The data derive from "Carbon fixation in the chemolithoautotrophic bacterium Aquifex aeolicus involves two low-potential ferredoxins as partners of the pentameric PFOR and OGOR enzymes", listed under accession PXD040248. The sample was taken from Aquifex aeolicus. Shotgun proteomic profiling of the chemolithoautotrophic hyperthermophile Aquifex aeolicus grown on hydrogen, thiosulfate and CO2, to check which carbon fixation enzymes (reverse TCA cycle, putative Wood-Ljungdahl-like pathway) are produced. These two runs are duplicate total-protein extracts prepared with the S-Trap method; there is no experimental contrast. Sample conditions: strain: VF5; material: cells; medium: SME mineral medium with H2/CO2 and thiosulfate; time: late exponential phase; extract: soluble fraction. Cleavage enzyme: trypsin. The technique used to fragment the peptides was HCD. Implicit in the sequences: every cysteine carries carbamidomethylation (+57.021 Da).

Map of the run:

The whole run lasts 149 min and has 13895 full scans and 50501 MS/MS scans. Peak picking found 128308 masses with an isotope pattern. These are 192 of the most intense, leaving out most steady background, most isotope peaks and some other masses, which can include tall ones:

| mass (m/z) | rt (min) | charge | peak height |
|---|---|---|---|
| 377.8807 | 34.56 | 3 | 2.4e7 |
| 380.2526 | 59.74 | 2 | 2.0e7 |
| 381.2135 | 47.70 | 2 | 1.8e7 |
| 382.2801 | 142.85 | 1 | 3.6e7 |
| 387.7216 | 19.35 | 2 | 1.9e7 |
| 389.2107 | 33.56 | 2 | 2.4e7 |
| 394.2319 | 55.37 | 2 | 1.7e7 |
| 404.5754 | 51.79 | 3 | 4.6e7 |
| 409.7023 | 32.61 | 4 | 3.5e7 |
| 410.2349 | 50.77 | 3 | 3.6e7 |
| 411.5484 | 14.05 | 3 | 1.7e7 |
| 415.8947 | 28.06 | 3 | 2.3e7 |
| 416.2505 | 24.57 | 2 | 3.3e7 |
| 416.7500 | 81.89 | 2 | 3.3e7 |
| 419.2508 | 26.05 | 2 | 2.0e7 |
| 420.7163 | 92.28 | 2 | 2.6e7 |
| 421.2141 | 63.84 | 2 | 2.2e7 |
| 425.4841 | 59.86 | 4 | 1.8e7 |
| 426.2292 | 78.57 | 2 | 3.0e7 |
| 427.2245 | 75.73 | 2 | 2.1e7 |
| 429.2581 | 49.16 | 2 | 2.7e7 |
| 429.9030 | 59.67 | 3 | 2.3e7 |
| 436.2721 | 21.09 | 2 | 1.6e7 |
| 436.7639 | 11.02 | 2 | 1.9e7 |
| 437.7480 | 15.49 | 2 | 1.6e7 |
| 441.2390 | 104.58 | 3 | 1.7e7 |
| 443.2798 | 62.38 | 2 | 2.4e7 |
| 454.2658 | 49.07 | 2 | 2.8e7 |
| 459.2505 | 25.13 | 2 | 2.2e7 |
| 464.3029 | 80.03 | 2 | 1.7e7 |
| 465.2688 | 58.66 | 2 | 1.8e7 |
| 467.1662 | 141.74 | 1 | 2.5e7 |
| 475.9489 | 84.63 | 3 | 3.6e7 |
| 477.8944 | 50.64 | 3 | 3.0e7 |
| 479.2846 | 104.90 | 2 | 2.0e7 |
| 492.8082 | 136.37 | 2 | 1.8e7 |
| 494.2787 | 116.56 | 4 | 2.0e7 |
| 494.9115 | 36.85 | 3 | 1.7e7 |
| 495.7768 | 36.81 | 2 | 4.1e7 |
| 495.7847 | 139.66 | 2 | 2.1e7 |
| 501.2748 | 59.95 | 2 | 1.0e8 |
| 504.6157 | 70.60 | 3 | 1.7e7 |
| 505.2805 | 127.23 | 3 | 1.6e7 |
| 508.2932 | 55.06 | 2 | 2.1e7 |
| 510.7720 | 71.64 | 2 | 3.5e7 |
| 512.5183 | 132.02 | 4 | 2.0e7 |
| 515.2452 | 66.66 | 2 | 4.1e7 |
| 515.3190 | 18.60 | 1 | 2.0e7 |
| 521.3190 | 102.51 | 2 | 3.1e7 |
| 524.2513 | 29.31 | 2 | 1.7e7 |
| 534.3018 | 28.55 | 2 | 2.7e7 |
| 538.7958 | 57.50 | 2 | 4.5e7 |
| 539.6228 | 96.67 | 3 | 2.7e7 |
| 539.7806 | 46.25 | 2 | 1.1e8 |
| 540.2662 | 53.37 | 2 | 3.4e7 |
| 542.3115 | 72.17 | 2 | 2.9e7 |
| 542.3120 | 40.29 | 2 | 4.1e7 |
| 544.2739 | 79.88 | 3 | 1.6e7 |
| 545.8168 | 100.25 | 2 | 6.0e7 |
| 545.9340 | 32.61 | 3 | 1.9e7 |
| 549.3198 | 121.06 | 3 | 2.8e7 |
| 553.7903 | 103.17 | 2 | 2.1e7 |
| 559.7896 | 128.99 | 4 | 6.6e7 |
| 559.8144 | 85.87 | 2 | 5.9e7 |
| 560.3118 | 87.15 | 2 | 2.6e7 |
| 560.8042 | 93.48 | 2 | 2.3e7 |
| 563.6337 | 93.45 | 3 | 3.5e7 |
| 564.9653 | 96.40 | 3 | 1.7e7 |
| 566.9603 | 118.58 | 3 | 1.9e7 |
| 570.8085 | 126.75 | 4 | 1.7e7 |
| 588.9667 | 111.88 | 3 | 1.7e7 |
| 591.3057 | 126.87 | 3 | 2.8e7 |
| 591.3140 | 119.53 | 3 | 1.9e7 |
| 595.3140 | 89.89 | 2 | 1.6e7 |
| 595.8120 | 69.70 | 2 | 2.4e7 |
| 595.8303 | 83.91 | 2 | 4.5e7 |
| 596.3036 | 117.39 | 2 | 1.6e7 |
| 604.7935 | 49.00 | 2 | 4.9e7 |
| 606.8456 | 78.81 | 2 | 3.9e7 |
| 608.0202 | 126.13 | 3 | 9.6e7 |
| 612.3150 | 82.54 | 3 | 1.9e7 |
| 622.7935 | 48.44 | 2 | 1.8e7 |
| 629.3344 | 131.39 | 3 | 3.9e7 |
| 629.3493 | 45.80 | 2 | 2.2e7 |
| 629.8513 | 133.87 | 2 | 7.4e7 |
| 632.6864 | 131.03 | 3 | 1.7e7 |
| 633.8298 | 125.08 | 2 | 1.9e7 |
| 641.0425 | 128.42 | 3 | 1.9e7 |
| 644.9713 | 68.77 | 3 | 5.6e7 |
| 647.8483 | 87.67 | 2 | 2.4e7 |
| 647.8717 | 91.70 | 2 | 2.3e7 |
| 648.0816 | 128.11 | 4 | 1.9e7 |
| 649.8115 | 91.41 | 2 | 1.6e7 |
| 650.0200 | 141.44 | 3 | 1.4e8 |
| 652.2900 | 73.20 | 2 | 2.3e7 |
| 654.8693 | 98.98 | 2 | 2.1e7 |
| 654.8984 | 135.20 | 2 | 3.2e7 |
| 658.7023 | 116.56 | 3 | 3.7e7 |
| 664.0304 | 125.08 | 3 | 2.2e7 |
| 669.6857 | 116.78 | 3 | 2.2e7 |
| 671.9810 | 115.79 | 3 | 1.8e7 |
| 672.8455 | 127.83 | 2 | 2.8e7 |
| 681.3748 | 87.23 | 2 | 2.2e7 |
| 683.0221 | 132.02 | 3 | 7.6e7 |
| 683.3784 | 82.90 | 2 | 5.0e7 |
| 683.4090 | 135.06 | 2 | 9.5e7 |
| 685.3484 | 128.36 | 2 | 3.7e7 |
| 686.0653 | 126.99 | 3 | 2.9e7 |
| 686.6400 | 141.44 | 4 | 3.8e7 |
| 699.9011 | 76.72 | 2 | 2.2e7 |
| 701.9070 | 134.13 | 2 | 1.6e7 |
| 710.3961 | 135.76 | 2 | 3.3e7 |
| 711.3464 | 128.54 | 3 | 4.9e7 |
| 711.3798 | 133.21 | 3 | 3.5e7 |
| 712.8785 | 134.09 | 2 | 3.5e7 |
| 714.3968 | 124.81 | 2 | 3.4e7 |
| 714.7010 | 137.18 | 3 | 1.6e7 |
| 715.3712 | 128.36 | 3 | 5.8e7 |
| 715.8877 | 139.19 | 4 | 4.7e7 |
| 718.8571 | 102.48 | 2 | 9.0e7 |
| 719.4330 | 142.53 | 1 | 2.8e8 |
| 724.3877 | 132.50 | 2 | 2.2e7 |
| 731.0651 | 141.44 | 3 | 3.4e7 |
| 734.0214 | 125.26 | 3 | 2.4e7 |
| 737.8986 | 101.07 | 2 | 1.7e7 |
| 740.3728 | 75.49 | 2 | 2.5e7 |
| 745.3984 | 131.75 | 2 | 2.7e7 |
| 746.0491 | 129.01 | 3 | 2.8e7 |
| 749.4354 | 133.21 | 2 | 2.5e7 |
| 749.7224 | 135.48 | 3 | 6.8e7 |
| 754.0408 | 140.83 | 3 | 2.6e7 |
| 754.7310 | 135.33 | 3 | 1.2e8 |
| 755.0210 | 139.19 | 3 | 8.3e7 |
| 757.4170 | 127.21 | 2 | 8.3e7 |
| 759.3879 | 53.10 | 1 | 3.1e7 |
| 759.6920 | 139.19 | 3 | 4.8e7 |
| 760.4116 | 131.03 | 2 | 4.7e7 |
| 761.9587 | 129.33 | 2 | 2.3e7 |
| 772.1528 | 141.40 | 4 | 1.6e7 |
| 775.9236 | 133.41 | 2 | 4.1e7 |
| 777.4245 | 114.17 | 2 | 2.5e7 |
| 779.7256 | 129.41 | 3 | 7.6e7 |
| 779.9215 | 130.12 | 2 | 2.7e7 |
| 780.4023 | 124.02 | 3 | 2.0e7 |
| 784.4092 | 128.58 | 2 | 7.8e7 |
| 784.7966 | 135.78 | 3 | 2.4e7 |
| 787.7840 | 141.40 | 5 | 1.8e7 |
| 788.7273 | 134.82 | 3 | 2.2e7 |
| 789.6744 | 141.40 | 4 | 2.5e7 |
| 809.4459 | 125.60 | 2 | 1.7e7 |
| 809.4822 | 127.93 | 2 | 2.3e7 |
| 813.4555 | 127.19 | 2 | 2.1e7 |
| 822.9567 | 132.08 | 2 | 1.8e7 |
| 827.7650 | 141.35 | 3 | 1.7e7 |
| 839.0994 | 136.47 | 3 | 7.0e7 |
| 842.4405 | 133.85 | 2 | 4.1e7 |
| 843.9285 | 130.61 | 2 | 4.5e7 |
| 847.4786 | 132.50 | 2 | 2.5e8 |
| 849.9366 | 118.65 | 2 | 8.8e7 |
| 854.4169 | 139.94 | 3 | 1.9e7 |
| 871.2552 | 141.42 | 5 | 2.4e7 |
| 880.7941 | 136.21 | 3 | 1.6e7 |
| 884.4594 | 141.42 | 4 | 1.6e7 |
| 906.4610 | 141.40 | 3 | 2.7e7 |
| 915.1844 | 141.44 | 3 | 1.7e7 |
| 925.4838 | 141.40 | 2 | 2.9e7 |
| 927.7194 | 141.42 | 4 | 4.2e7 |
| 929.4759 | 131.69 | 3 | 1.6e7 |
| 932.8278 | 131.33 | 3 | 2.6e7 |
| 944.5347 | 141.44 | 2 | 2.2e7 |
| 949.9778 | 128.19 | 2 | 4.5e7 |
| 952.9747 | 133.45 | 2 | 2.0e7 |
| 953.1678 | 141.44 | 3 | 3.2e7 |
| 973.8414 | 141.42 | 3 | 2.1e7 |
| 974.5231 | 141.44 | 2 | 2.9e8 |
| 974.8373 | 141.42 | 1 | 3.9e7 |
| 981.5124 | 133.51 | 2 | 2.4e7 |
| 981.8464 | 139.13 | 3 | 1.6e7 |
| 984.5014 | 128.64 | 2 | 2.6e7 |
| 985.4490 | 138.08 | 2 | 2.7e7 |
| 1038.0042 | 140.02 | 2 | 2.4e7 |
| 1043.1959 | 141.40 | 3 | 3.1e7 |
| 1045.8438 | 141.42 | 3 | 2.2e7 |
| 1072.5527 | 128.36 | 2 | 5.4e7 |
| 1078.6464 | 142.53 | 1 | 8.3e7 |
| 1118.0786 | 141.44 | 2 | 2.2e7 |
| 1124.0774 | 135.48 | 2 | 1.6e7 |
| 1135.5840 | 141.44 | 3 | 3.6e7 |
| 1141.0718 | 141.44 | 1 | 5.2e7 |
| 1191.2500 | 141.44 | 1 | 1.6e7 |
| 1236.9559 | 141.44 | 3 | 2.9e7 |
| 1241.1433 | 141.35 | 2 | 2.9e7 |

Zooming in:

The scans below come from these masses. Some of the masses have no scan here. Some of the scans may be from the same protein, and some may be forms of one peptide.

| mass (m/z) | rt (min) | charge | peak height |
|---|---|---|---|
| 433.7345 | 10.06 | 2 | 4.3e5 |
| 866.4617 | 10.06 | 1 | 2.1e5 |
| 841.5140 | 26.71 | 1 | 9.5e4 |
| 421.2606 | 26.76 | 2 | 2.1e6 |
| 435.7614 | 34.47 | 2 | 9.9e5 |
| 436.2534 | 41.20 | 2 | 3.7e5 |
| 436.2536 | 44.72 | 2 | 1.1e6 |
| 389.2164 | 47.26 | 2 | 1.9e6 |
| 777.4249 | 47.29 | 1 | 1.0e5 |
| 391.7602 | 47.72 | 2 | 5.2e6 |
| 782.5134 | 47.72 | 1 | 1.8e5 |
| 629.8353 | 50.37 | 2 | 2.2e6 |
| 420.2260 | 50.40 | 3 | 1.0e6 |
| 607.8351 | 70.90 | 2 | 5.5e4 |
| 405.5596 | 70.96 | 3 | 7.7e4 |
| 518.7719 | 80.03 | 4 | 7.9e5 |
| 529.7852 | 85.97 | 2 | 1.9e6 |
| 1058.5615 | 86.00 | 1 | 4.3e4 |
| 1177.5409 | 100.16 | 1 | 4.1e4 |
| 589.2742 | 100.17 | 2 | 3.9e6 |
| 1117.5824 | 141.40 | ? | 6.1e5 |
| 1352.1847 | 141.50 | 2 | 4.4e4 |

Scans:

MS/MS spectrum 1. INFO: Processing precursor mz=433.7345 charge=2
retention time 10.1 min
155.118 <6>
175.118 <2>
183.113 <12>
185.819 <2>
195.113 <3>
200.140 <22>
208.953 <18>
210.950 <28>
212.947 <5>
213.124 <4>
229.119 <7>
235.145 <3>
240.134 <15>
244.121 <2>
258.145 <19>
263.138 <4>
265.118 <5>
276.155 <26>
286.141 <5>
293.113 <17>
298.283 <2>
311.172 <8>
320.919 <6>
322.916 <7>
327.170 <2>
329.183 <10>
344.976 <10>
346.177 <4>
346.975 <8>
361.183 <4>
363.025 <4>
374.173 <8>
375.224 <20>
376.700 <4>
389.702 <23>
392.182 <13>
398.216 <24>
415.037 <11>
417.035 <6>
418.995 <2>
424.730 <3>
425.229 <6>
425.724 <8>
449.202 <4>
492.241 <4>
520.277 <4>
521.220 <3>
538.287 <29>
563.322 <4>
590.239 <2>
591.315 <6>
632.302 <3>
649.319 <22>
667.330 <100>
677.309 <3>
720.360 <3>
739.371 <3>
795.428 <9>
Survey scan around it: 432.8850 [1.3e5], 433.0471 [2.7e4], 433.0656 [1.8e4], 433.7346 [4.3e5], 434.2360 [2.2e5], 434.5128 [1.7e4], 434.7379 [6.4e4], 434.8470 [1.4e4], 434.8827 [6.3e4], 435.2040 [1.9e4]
Match: AKEYVEK (confidence 0.99)
Peak annotations: 183.113 b2-NH3+ | 200.140 b2+ | 229.119 VE internal | 235.145 YV-CO internal | 258.145 y2-H2O+ | 263.138 YV internal | 265.118 EY-CO internal | 276.155 y2+ | 293.113 EY internal | 311.172 b3-H2O+ | 329.183 b3+ | 374.173 EYV-H2O internal | 375.224 y3+ | 389.702 y6-NH3++ | 392.182 EYV internal | 398.216 y6++ | 424.730 p-H2O++ | 492.241 b4+ | 520.277 y4-H2O+ | 521.220 EYVE internal | 538.287 y4+ | 563.322 a5+ | 591.315 b5+ | 649.319 y5-H2O+ | 667.330 y5+ | 720.360 b6+ | 795.428 y6+

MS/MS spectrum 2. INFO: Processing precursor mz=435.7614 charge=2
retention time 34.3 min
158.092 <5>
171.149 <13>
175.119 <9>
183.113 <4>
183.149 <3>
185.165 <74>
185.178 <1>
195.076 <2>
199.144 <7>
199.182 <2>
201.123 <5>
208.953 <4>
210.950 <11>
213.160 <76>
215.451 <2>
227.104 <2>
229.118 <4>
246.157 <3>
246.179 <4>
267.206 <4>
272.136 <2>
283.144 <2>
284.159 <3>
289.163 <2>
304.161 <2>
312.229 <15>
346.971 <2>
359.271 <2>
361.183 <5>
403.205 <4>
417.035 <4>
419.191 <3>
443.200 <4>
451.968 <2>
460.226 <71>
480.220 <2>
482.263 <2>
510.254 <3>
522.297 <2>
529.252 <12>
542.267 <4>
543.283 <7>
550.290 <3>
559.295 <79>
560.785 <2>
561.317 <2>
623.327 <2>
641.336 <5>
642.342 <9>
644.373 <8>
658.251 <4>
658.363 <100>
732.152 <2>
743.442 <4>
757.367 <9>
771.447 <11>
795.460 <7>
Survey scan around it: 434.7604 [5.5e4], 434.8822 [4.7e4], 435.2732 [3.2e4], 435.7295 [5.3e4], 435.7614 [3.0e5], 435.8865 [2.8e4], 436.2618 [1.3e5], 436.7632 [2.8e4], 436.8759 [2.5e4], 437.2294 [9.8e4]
Match: VLVVGNGGR (confidence 0.99)
Peak annotations: 158.092 y1-NH3+ | 171.149 VV-CO internal | 175.119 y1+ | 185.165 a2+ | 199.144 VV internal | 213.160 b2+ | 272.136 y3-NH3+ | 289.163 y3+ | 312.229 b3+ | 403.205 y4+ | 443.200 y5-NH3+ | 460.226 y5+ | 542.267 y6-NH3+ | 559.295 y6+ | 641.336 y7-NH3+ | 658.363 y7+ | 771.447 y8+

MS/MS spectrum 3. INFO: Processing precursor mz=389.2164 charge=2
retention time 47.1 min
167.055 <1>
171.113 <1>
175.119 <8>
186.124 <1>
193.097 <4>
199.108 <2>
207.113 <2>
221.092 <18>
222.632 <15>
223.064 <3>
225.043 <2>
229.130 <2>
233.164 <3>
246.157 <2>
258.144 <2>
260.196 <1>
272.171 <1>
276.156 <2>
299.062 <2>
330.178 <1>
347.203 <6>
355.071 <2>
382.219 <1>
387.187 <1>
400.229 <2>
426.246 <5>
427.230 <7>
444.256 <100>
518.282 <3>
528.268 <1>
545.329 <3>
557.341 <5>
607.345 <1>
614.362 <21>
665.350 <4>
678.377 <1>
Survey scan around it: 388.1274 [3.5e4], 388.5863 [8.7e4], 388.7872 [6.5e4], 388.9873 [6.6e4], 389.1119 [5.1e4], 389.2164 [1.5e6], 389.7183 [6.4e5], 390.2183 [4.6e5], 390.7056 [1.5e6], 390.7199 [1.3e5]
Match: YGIPTAR (confidence 0.99)
Peak annotations: 171.113 GI internal | 175.119 y1+ | 193.097 a2+ | 199.108 PT internal | 221.092 b2+ | 222.632 y4++ | 229.130 y2-NH3+ | 246.157 y2+ | 330.178 y3-NH3+ | 347.203 y3+ | 426.246 y4-H2O+ | 427.230 y4-NH3+ | 444.256 y4+ | 557.341 y5+ | 614.362 y6+

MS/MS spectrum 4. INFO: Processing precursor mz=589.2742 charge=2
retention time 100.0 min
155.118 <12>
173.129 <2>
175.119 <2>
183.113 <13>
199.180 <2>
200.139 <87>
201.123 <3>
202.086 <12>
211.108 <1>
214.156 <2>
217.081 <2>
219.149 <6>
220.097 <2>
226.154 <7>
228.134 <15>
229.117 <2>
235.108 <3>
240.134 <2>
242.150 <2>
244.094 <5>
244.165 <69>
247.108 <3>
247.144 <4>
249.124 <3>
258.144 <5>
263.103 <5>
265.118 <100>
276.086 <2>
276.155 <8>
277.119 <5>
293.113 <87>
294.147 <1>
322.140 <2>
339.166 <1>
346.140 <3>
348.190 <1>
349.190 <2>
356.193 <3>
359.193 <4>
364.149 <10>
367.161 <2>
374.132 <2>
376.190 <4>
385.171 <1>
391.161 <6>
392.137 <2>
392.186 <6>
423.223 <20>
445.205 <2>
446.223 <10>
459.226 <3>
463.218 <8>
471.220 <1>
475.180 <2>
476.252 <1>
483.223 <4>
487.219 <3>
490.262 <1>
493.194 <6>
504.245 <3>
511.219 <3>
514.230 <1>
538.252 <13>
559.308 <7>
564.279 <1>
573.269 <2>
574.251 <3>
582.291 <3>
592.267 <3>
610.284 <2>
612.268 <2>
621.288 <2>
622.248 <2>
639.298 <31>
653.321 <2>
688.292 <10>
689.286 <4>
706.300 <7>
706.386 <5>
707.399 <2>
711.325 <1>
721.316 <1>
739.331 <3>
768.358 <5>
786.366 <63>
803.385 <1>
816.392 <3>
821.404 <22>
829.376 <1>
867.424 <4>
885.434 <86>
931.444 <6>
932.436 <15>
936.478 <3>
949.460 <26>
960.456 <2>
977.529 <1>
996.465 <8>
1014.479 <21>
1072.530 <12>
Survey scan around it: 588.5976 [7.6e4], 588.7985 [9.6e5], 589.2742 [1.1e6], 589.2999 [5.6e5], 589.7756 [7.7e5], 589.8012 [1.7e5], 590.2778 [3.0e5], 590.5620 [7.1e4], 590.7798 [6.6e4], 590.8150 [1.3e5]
Match: YEVFTDFEK (confidence 0.99)
Peak annotations: 201.123 EV-CO internal | 211.108 EV-H2O internal | 217.081 TD internal | 219.149 VF-CO internal | 229.117 EV internal | 235.108 DF-CO internal | 247.144 VF internal | 249.124 FT internal | 258.144 y2-H2O+ | 263.103 DF internal | 265.118 a2+ | 276.155 y2+ | 277.119 FE internal | 293.113 b2+ | 346.140 FTD-H2O internal | 348.190 VFT internal | 364.149 FTD internal | 385.171 y6-NH3++ | 392.186 b3+ | 423.223 y3+ | 463.218 VFTD internal | 493.194 TDFE internal | 511.219 FTDF internal | 538.252 y4+ | 621.288 y5-H2O+ | 639.298 y5+ | 768.358 y6-H2O+ | 786.366 y6+ | 867.424 y7-H2O+ | 885.434 y7+ | 996.465 y8-H2O+ | 1014.479 y8+
Likely also present: NIQDFLSDPK (2+, m/z 588.80): 228.134 b2+ | 244.165 y2+ | 356.193 b3+ | 359.193 y3+ | 446.223 y4+ | 471.220 b4+ | 559.308 y5+ | 821.404 y7+ | 949.460 y8+

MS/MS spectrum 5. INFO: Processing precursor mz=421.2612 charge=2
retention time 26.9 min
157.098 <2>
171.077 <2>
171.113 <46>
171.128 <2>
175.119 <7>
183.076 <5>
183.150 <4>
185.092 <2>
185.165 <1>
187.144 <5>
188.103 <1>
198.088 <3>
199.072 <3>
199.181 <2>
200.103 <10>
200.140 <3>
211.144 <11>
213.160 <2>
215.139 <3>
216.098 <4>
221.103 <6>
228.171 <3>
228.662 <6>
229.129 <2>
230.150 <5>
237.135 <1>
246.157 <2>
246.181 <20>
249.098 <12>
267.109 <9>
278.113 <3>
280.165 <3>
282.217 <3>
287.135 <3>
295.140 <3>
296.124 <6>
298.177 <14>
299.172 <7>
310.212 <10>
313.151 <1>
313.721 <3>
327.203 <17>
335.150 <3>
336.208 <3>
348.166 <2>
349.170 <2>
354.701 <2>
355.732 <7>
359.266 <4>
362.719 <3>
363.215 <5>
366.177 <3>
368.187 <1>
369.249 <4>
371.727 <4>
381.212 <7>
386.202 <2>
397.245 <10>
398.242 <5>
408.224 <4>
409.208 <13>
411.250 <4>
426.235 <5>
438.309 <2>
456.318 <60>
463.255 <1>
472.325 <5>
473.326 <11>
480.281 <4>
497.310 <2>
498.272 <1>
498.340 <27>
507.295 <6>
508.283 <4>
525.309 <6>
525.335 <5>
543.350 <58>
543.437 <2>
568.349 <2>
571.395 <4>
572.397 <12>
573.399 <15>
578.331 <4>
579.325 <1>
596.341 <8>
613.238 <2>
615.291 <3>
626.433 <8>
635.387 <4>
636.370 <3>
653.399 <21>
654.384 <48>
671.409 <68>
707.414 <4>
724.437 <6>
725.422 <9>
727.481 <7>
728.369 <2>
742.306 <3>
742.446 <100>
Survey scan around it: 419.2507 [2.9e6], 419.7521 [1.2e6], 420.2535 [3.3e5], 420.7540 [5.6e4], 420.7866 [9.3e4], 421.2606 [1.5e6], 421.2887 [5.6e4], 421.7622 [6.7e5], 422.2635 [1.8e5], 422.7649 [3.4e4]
Match: VAQSPLVK (confidence 0.99)
Peak annotations: 157.098 SP-CO internal | 171.113 b2+ | 183.150 PL-CO internal | 185.092 SP internal | 185.165 LV-CO internal | 188.103 QS-CO internal | 198.088 QS-H2O internal | 200.103 AQ internal | 211.144 PL internal | 213.160 LV internal | 216.098 QS internal | 228.171 y2-H2O+ | 228.662 y4++ | 246.181 y2+ | 280.165 SPL-H2O internal | 287.135 AQS internal | 295.140 QSP-H2O internal | 298.177 SPL internal | 299.172 b3+ | 310.212 PLV internal | 313.151 QSP internal | 327.203 y6-H2O++ | 336.208 y6++ | 359.266 y3+ | 362.719 y7-H2O++ | 363.215 y7-NH3++ | 371.727 y7++ | 386.202 b4+ | 397.245 SPLV internal | 426.235 QSPL internal | 438.309 y4-H2O+ | 456.318 y4+ | 525.335 y5-H2O+ | 543.350 y5+ | 568.349 a6+ | 578.331 b6-H2O+ | 596.341 b6+ | 653.399 y6-H2O+ | 654.384 y6-NH3+ | 671.409 y6+ | 724.437 y7-H2O+ | 725.422 y7-NH3+ | 742.446 y7+

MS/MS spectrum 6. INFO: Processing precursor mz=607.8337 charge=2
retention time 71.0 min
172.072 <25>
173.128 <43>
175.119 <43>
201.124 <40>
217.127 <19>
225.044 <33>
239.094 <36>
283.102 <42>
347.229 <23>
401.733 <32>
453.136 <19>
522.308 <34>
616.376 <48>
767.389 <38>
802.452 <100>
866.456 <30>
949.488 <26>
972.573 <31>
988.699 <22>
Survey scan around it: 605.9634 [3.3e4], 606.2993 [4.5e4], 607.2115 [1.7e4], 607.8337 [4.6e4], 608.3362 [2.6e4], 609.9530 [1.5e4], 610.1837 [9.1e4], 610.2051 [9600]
Match: GNAGIWEIAKR (confidence 0.98)
Peak annotations: 172.072 b2+ | 175.119 y1+ | 283.102 b4-NH3+ | 401.733 y6++ | 522.308 y9++ | 616.376 y5+ | 802.452 y6+ | 972.573 y8+

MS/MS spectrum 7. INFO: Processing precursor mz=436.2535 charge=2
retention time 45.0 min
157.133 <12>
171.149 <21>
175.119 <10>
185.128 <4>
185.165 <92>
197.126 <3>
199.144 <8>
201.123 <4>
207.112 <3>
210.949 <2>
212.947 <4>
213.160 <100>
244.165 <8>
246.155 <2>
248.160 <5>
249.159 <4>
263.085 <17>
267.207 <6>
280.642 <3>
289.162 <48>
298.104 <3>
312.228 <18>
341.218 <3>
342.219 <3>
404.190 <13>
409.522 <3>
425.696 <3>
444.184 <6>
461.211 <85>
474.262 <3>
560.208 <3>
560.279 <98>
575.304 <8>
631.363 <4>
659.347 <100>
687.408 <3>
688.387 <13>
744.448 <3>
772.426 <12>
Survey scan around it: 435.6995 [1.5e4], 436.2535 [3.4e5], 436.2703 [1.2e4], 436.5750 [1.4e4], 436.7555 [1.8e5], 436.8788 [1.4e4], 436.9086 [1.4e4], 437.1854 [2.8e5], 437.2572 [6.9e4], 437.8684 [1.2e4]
Compared with scan 2, the neutral mass is about 0.98 Da heavier. Shared peaks include scan 2's b2+, b3+, y1+ and y3+. Moved by the same mass: scan 2's y4+ to 404.190, y5+ to 461.211, y6+ to 560.279, y7+ to 659.347, y8+ to 772.426.
Match: VLVVGN(+0.98)GGR (confidence 0.99)
Peak annotations: 171.149 VV-CO internal | 175.119 y1+ | 185.165 a2+ | 199.144 VV internal | 213.160 b2+ | 280.642 y6++ | 289.162 y3+ | 312.228 b3+ | 404.190 y4+ | 444.184 y5-NH3+ | 461.211 y5+ | 560.279 y6+ | 659.347 y7+ | 772.426 y8+

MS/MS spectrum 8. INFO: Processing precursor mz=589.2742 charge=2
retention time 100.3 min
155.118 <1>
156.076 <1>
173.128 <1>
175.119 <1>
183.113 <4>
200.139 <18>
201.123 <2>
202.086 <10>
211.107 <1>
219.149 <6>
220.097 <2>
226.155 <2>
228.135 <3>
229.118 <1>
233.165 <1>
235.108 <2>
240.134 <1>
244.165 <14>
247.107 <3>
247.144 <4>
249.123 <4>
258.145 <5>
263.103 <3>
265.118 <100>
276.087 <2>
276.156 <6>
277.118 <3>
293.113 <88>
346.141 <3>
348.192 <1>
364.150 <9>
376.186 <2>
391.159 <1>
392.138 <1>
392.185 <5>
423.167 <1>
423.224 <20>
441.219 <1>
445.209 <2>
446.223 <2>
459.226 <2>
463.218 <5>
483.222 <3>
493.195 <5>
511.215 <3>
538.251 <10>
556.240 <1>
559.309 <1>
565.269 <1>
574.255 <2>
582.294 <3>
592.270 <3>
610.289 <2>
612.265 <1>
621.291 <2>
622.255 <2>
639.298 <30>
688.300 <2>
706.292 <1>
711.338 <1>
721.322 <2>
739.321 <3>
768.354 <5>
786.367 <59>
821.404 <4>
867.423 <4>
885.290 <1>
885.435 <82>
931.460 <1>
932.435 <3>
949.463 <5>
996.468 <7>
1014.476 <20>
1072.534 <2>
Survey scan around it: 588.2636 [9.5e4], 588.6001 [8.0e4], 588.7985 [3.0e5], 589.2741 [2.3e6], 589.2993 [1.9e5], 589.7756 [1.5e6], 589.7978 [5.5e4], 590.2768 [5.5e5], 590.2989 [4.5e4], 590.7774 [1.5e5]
The same precursor as scan 4 and at about the same time. Shared peaks include scan 4's b3+, y2+, y3+, y4+, y5+, y6+, y7+ and y8+.
Match: YEVFTDFEK (confidence 0.99)
Peak annotations: 201.123 EV-CO internal | 211.107 EV-H2O internal | 219.149 VF-CO internal | 229.118 EV internal | 235.108 DF-CO internal | 247.144 VF internal | 249.123 FT internal | 258.145 y2-H2O+ | 263.103 DF internal | 265.118 a2+ | 276.156 y2+ | 277.118 FE internal | 293.113 b2+ | 346.141 FTD-H2O internal | 348.192 VFT internal | 364.150 FTD internal | 376.186 EVF internal | 392.185 b3+ | 423.224 y3+ | 463.218 VFTD internal | 493.195 TDFE internal | 511.215 FTDF internal | 538.251 y4+ | 621.291 y5-H2O+ | 639.298 y5+ | 768.354 y6-H2O+ | 786.367 y6+ | 867.423 y7-H2O+ | 885.435 y7+ | 996.468 y8-H2O+ | 1014.476 y8+
Likely also present: NIQDFLSDPK (2+, m/z 588.80): 228.135 b2+ | 244.165 y2+ | 446.223 y4+ | 559.309 y5+ | 821.404 y7+ | 949.463 y8+

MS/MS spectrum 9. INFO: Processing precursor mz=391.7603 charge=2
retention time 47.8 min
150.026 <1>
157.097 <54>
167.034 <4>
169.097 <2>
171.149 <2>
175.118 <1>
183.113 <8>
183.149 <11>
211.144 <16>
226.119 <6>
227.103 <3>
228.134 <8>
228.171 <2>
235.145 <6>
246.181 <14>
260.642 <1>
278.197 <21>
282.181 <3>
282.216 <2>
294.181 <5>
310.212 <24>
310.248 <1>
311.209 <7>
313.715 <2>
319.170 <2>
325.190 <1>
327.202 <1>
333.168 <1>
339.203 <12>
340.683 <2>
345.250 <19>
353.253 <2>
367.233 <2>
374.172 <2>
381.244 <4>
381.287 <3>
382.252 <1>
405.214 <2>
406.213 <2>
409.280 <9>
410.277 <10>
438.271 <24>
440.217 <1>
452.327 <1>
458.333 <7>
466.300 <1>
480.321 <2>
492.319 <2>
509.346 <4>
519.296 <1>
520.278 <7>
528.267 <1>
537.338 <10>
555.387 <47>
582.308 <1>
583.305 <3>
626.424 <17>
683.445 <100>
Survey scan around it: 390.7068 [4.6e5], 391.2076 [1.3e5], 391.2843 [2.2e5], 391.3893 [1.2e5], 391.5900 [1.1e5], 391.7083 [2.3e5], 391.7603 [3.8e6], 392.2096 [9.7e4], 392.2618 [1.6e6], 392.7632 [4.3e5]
Match: VGAPIVVK (confidence 0.99)
Peak annotations: 157.097 b2+ | 169.097 AP internal | 183.149 PI-CO internal | 211.144 PI internal | 226.119 GAP internal | 228.134 b3+ | 228.171 y2-H2O+ | 246.181 y2+ | 278.197 y5++ | 282.181 API internal | 310.212 PIV internal | 313.715 y6++ | 325.190 b4+ | 339.203 GAPI internal | 345.250 y3+ | 409.280 PIVV internal | 410.277 a5+ | 438.271 b5+ | 458.333 y4+ | 509.346 a6+ | 537.338 b6+ | 555.387 y5+ | 626.424 y6+ | 683.445 y7+

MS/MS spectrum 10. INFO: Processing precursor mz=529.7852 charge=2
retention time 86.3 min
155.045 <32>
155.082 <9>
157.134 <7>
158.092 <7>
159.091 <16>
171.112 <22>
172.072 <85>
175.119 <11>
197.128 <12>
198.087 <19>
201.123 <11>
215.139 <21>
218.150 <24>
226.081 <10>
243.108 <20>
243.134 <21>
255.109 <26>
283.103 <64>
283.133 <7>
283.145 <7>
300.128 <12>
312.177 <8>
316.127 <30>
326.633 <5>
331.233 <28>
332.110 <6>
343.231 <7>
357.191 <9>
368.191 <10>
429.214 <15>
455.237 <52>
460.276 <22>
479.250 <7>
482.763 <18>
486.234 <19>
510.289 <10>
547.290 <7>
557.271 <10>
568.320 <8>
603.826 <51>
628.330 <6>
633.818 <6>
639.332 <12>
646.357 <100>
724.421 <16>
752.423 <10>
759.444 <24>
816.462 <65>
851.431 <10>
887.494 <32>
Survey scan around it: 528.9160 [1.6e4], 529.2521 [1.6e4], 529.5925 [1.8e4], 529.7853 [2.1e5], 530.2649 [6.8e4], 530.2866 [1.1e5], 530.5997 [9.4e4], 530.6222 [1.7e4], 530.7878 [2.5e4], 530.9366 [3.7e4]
Compared with scan 6, the neutral mass is about 156.10 Da lighter. Recurring here: that scan's b2+. Shifted by that mass: scan 6's y5+ to 460.276 (y4+ here), y6+ to 646.357 (y5+ here), y8+ to 816.462 (y7+ here).
Match: GNAGIWEIAK (confidence 0.99)
Peak annotations: 155.045 b2-NH3+ | 159.091 imm(W) | 171.112 GI internal | 172.072 b2+ | 201.123 y2-NH3+ | 215.139 EI-CO internal | 218.150 y2+ | 226.081 b3-NH3+ | 243.108 b3+ | 243.134 EI internal | 283.103 b4-NH3+ | 300.128 b4+ | 316.127 WE internal | 331.233 y3+ | 357.191 GIW internal | 429.214 IWE internal | 460.276 y4+ | 486.234 GIWE internal | 646.357 y5+ | 759.444 y6+ | 816.462 y7+ | 887.494 y8+

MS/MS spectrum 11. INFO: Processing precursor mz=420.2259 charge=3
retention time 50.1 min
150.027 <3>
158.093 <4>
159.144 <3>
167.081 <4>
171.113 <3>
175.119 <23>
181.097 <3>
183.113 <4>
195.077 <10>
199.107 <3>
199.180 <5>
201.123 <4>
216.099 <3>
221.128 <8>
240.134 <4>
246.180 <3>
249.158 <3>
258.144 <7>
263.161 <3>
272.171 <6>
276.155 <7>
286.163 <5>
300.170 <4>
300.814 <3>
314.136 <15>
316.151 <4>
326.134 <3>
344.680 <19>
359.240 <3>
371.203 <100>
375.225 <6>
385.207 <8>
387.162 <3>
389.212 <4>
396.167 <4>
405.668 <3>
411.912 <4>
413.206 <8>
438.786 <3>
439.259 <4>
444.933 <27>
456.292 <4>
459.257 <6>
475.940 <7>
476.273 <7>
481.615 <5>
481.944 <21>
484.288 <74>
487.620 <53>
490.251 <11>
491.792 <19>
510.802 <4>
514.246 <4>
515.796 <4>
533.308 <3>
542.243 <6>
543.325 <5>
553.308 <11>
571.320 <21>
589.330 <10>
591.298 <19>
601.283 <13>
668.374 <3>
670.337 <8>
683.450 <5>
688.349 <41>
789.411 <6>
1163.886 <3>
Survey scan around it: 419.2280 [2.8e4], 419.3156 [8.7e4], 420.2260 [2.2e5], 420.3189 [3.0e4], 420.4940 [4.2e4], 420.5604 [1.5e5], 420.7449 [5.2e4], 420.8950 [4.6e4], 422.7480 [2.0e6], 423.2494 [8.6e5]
Match: RVDISPTDVEK (confidence 0.99)
Peak annotations: 171.113 PT-CO internal | 181.097 PT-H2O internal | 183.113 IS-H2O internal | 199.107 PT internal | 201.123 IS internal | 258.144 y2-H2O+ | 276.155 y2+ | 286.163 b5++ | 314.136 PTD internal | 316.151 DIS internal | 344.680 y6++ | 371.203 b3+ | 375.225 y3+ | 413.206 DISP internal | 456.292 a4+ | 484.288 b4+ | 490.251 y4+ | 542.243 PTDVE internal | 543.325 a5+ | 553.308 b5-H2O+ | 571.320 b5+ | 591.298 y5+ | 668.374 b6+ | 670.337 y6-H2O+ | 688.349 y6+

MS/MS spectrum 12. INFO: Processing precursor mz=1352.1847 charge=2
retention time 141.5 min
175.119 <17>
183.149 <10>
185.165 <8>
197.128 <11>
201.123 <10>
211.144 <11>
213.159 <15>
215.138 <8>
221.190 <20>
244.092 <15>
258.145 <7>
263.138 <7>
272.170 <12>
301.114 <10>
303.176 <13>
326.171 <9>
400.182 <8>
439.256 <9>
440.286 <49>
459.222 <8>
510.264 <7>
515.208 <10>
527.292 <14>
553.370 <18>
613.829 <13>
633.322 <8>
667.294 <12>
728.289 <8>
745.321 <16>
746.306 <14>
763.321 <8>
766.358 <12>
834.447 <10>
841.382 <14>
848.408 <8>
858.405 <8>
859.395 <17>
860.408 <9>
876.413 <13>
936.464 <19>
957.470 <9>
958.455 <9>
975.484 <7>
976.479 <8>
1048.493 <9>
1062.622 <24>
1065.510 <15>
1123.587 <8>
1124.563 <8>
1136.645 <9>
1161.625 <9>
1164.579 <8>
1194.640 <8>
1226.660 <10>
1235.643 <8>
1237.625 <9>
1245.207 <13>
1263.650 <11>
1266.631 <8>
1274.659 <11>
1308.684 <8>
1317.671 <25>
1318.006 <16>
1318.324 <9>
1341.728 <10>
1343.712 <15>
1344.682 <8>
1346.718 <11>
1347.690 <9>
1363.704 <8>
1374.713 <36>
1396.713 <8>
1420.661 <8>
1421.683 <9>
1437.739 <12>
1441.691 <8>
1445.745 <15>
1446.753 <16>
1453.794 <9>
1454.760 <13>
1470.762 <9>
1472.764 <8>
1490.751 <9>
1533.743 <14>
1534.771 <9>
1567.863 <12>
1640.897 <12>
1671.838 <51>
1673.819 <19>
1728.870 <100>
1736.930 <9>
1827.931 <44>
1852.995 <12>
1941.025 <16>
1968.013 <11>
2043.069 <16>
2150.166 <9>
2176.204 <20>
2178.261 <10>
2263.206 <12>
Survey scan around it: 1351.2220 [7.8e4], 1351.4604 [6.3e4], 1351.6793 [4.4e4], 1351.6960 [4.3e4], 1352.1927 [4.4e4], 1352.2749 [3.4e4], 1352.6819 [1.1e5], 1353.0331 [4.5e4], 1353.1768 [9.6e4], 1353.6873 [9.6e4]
Match: NEGVDFTIVGPEAPLVEGIVDEFEK (confidence 0.90)
Peak annotations: 244.092 b2+ | 258.145 y2-H2O+ | 301.114 b3+ | 400.182 b4+ | 439.256 PLVE internal | 515.208 b5+ | 667.294 y5+ | 745.321 b7-H2O+ | 746.306 b7-NH3+ | 763.321 b7+ | 766.358 y6+ | 848.408 a8+ | 858.405 b8-H2O+ | 859.395 b8-NH3+ | 876.413 b8+ | 936.464 y8+ | 957.470 b9-H2O+ | 958.455 b9-NH3+ | 975.484 b9+ | 976.479 b9+ isotope | 1048.493 y9-NH3+ | 1065.510 y9+ | 1164.579 y10+ | 1374.713 y12+ | 1445.745 y13+ | 1446.753 y13+ isotope | 1671.838 y15+ | 1728.870 y16+ | 1827.931 y17+ | 1941.025 y18+

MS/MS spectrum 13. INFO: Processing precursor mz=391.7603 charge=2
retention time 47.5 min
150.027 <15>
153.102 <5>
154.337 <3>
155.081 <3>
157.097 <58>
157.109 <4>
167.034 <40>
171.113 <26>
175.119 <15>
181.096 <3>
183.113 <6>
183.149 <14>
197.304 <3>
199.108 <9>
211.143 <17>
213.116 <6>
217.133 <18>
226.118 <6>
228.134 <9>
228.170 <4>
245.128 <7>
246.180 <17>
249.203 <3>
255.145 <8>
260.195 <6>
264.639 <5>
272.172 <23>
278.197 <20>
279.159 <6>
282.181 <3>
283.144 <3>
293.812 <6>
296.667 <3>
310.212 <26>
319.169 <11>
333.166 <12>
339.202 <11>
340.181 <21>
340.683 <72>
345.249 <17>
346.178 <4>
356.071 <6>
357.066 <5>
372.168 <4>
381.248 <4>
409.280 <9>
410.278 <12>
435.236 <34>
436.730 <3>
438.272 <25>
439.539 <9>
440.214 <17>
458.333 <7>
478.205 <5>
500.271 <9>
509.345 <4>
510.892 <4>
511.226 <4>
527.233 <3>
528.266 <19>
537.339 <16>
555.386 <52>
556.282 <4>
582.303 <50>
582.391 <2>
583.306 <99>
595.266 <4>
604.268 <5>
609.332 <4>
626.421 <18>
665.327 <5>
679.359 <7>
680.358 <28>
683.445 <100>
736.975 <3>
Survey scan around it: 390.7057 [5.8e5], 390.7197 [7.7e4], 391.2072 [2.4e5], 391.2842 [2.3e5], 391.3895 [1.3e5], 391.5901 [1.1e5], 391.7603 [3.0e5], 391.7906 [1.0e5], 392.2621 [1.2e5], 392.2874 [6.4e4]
The same precursor as scan 9 and at about the same time. Recurring here: scan 9's b6+, y2+, y3+, y4+, y5+, y5++, y6+ and y7+.
Match: VGAPIVVK (confidence 0.99)
Peak annotations: 157.097 b2+ | 226.118 GAP internal | 228.134 b3+ | 228.170 y2-H2O+ | 246.180 y2+ | 278.197 y5++ | 282.181 API internal | 310.212 PIV internal | 339.202 GAPI internal | 345.249 y3+ | 381.248 APIV internal | 409.280 PIVV internal | 410.278 a5+ | 438.272 b5+ | 458.333 y4+ | 509.345 a6+ | 537.339 b6+ | 555.386 y5+ | 626.421 y6+ | 683.445 y7+

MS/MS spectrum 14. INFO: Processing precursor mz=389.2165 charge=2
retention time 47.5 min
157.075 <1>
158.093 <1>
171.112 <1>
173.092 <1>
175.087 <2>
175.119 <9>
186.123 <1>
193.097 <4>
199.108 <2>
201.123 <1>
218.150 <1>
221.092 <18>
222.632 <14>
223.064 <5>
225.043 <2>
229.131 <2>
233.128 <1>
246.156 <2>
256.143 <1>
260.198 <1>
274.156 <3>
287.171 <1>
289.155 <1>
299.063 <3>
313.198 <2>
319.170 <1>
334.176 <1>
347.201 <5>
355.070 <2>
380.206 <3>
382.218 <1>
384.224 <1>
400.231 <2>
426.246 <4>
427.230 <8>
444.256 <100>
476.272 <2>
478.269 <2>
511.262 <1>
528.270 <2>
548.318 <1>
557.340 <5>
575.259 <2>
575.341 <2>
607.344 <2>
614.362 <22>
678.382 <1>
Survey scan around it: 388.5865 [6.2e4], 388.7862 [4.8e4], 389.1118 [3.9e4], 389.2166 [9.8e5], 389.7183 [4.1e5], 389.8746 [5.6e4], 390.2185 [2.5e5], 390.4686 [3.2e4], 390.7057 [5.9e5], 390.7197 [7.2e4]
The same precursor as scan 3 and at about the same time. Shared peaks include that scan's b2+, y1+, y2+, y3+, y4+, y4++, y5+ and y6+.
Match: YGIPTAR (confidence 0.99)
Peak annotations: 158.093 y1-NH3+ | 171.112 GI internal | 173.092 TA internal | 175.119 y1+ | 193.097 a2+ | 199.108 PT internal | 221.092 b2+ | 222.632 y4++ | 229.131 y2-NH3+ | 246.156 y2+ | 334.176 b3+ | 347.201 y3+ | 426.246 y4-H2O+ | 427.230 y4-NH3+ | 444.256 y4+ | 557.340 y5+ | 614.362 y6+

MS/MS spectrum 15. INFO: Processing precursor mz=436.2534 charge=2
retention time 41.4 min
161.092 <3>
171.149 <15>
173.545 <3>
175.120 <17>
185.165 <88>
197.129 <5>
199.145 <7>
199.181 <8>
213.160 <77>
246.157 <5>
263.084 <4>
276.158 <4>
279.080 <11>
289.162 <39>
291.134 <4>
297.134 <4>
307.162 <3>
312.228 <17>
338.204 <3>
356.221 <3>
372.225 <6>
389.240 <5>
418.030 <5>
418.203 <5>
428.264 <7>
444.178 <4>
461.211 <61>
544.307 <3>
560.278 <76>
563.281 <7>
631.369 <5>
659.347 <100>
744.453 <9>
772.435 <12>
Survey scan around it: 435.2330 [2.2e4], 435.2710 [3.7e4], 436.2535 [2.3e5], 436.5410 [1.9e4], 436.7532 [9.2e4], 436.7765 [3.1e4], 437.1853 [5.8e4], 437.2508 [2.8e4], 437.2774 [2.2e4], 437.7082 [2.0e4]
Same precursor as scan 7, but 4 min earlier. Recurring here: that scan's b2+, b3+, y1+, y3+, y5+, y6+, y7+ and y8+.
Match: VLVVGN(+0.98)GGR (confidence 0.98)
Peak annotations: 171.149 VV-CO internal | 175.120 y1+ | 185.165 a2+ | 199.145 VV internal | 213.160 b2+ | 289.162 y3+ | 312.228 b3+ | 461.211 y5+ | 560.278 y6+ | 659.347 y7+ | 772.435 y8+

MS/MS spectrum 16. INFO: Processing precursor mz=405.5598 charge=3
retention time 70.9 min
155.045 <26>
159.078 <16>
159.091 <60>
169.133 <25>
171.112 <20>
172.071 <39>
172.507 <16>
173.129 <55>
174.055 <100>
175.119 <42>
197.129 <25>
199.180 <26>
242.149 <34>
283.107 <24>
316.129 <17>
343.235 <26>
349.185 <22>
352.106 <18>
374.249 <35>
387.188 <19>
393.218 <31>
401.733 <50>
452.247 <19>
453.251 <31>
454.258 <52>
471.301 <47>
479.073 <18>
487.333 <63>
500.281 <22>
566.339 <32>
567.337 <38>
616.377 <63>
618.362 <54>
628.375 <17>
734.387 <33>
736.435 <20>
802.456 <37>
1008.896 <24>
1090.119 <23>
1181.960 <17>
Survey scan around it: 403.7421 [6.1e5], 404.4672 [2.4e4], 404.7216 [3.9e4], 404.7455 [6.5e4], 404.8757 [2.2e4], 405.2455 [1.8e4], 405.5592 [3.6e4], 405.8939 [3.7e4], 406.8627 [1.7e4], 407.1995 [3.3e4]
The same neutral mass as scan 6, in a different charge state and at about the same time. Recurring here: that scan's b2+, y1+, y5+, y6+ and y6++.
Match: GNAGIWEIAKR (confidence 0.99)
Peak annotations: 155.045 b2-NH3+ | 159.091 imm(W) | 172.071 b2+ | 175.119 y1+ | 242.149 AGI internal | 283.107 b4-NH3+ | 374.249 y3+ | 393.218 y6-NH3++ | 401.733 y6++ | 487.333 y4+ | 616.377 y5+ | 802.456 y6+

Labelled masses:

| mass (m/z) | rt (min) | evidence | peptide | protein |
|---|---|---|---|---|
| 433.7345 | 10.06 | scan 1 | AKEYVEK | purD |
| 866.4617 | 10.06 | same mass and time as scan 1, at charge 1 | AKEYVEK | purD |
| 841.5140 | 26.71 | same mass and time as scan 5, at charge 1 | VAQSPLVK | purD |
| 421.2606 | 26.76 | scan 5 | VAQSPLVK | purD |
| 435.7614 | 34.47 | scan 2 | VLVVGNGGR | purD |
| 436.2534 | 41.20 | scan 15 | VLVVGN(+0.98)GGR | purD |
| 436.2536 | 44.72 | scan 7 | VLVVGN(+0.98)GGR | purD |
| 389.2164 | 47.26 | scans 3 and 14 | YGIPTAR | purD |
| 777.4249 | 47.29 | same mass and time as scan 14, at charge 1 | YGIPTAR | purD |
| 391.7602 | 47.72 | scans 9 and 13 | VGAPIVVK | purD |
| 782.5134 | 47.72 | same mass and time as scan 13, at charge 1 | VGAPIVVK | purD |
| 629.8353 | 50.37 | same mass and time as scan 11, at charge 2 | RVDISPTDVEK | purD |
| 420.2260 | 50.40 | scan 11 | RVDISPTDVEK | purD |
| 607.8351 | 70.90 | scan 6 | GNAGIWEIAKR | purD |
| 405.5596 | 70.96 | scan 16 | GNAGIWEIAKR | purD |
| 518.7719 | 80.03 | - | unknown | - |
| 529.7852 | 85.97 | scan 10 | GNAGIWEIAK | purD |
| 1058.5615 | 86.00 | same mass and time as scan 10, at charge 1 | GNAGIWEIAK | purD |
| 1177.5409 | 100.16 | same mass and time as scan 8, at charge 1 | YEVFTDFEK | purD |
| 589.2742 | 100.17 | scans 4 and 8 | YEVFTDFEK | purD |
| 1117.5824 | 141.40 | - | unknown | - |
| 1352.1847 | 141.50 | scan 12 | NEGVDFTIVGPEAPLVEGIVDEFEK | purD |

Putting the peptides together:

- Scans 1, 2, 3, 4, 5, 6, 7, 8, 9, 10, 11, 12, 13, 14, 15 and 16: 10 peptides of Phosphoribosylamine--glycine ligase (purD, O66949). These scans cover residues 3-11, 19-26, 33-53, 60-84 and 113-143 of its 424 residues.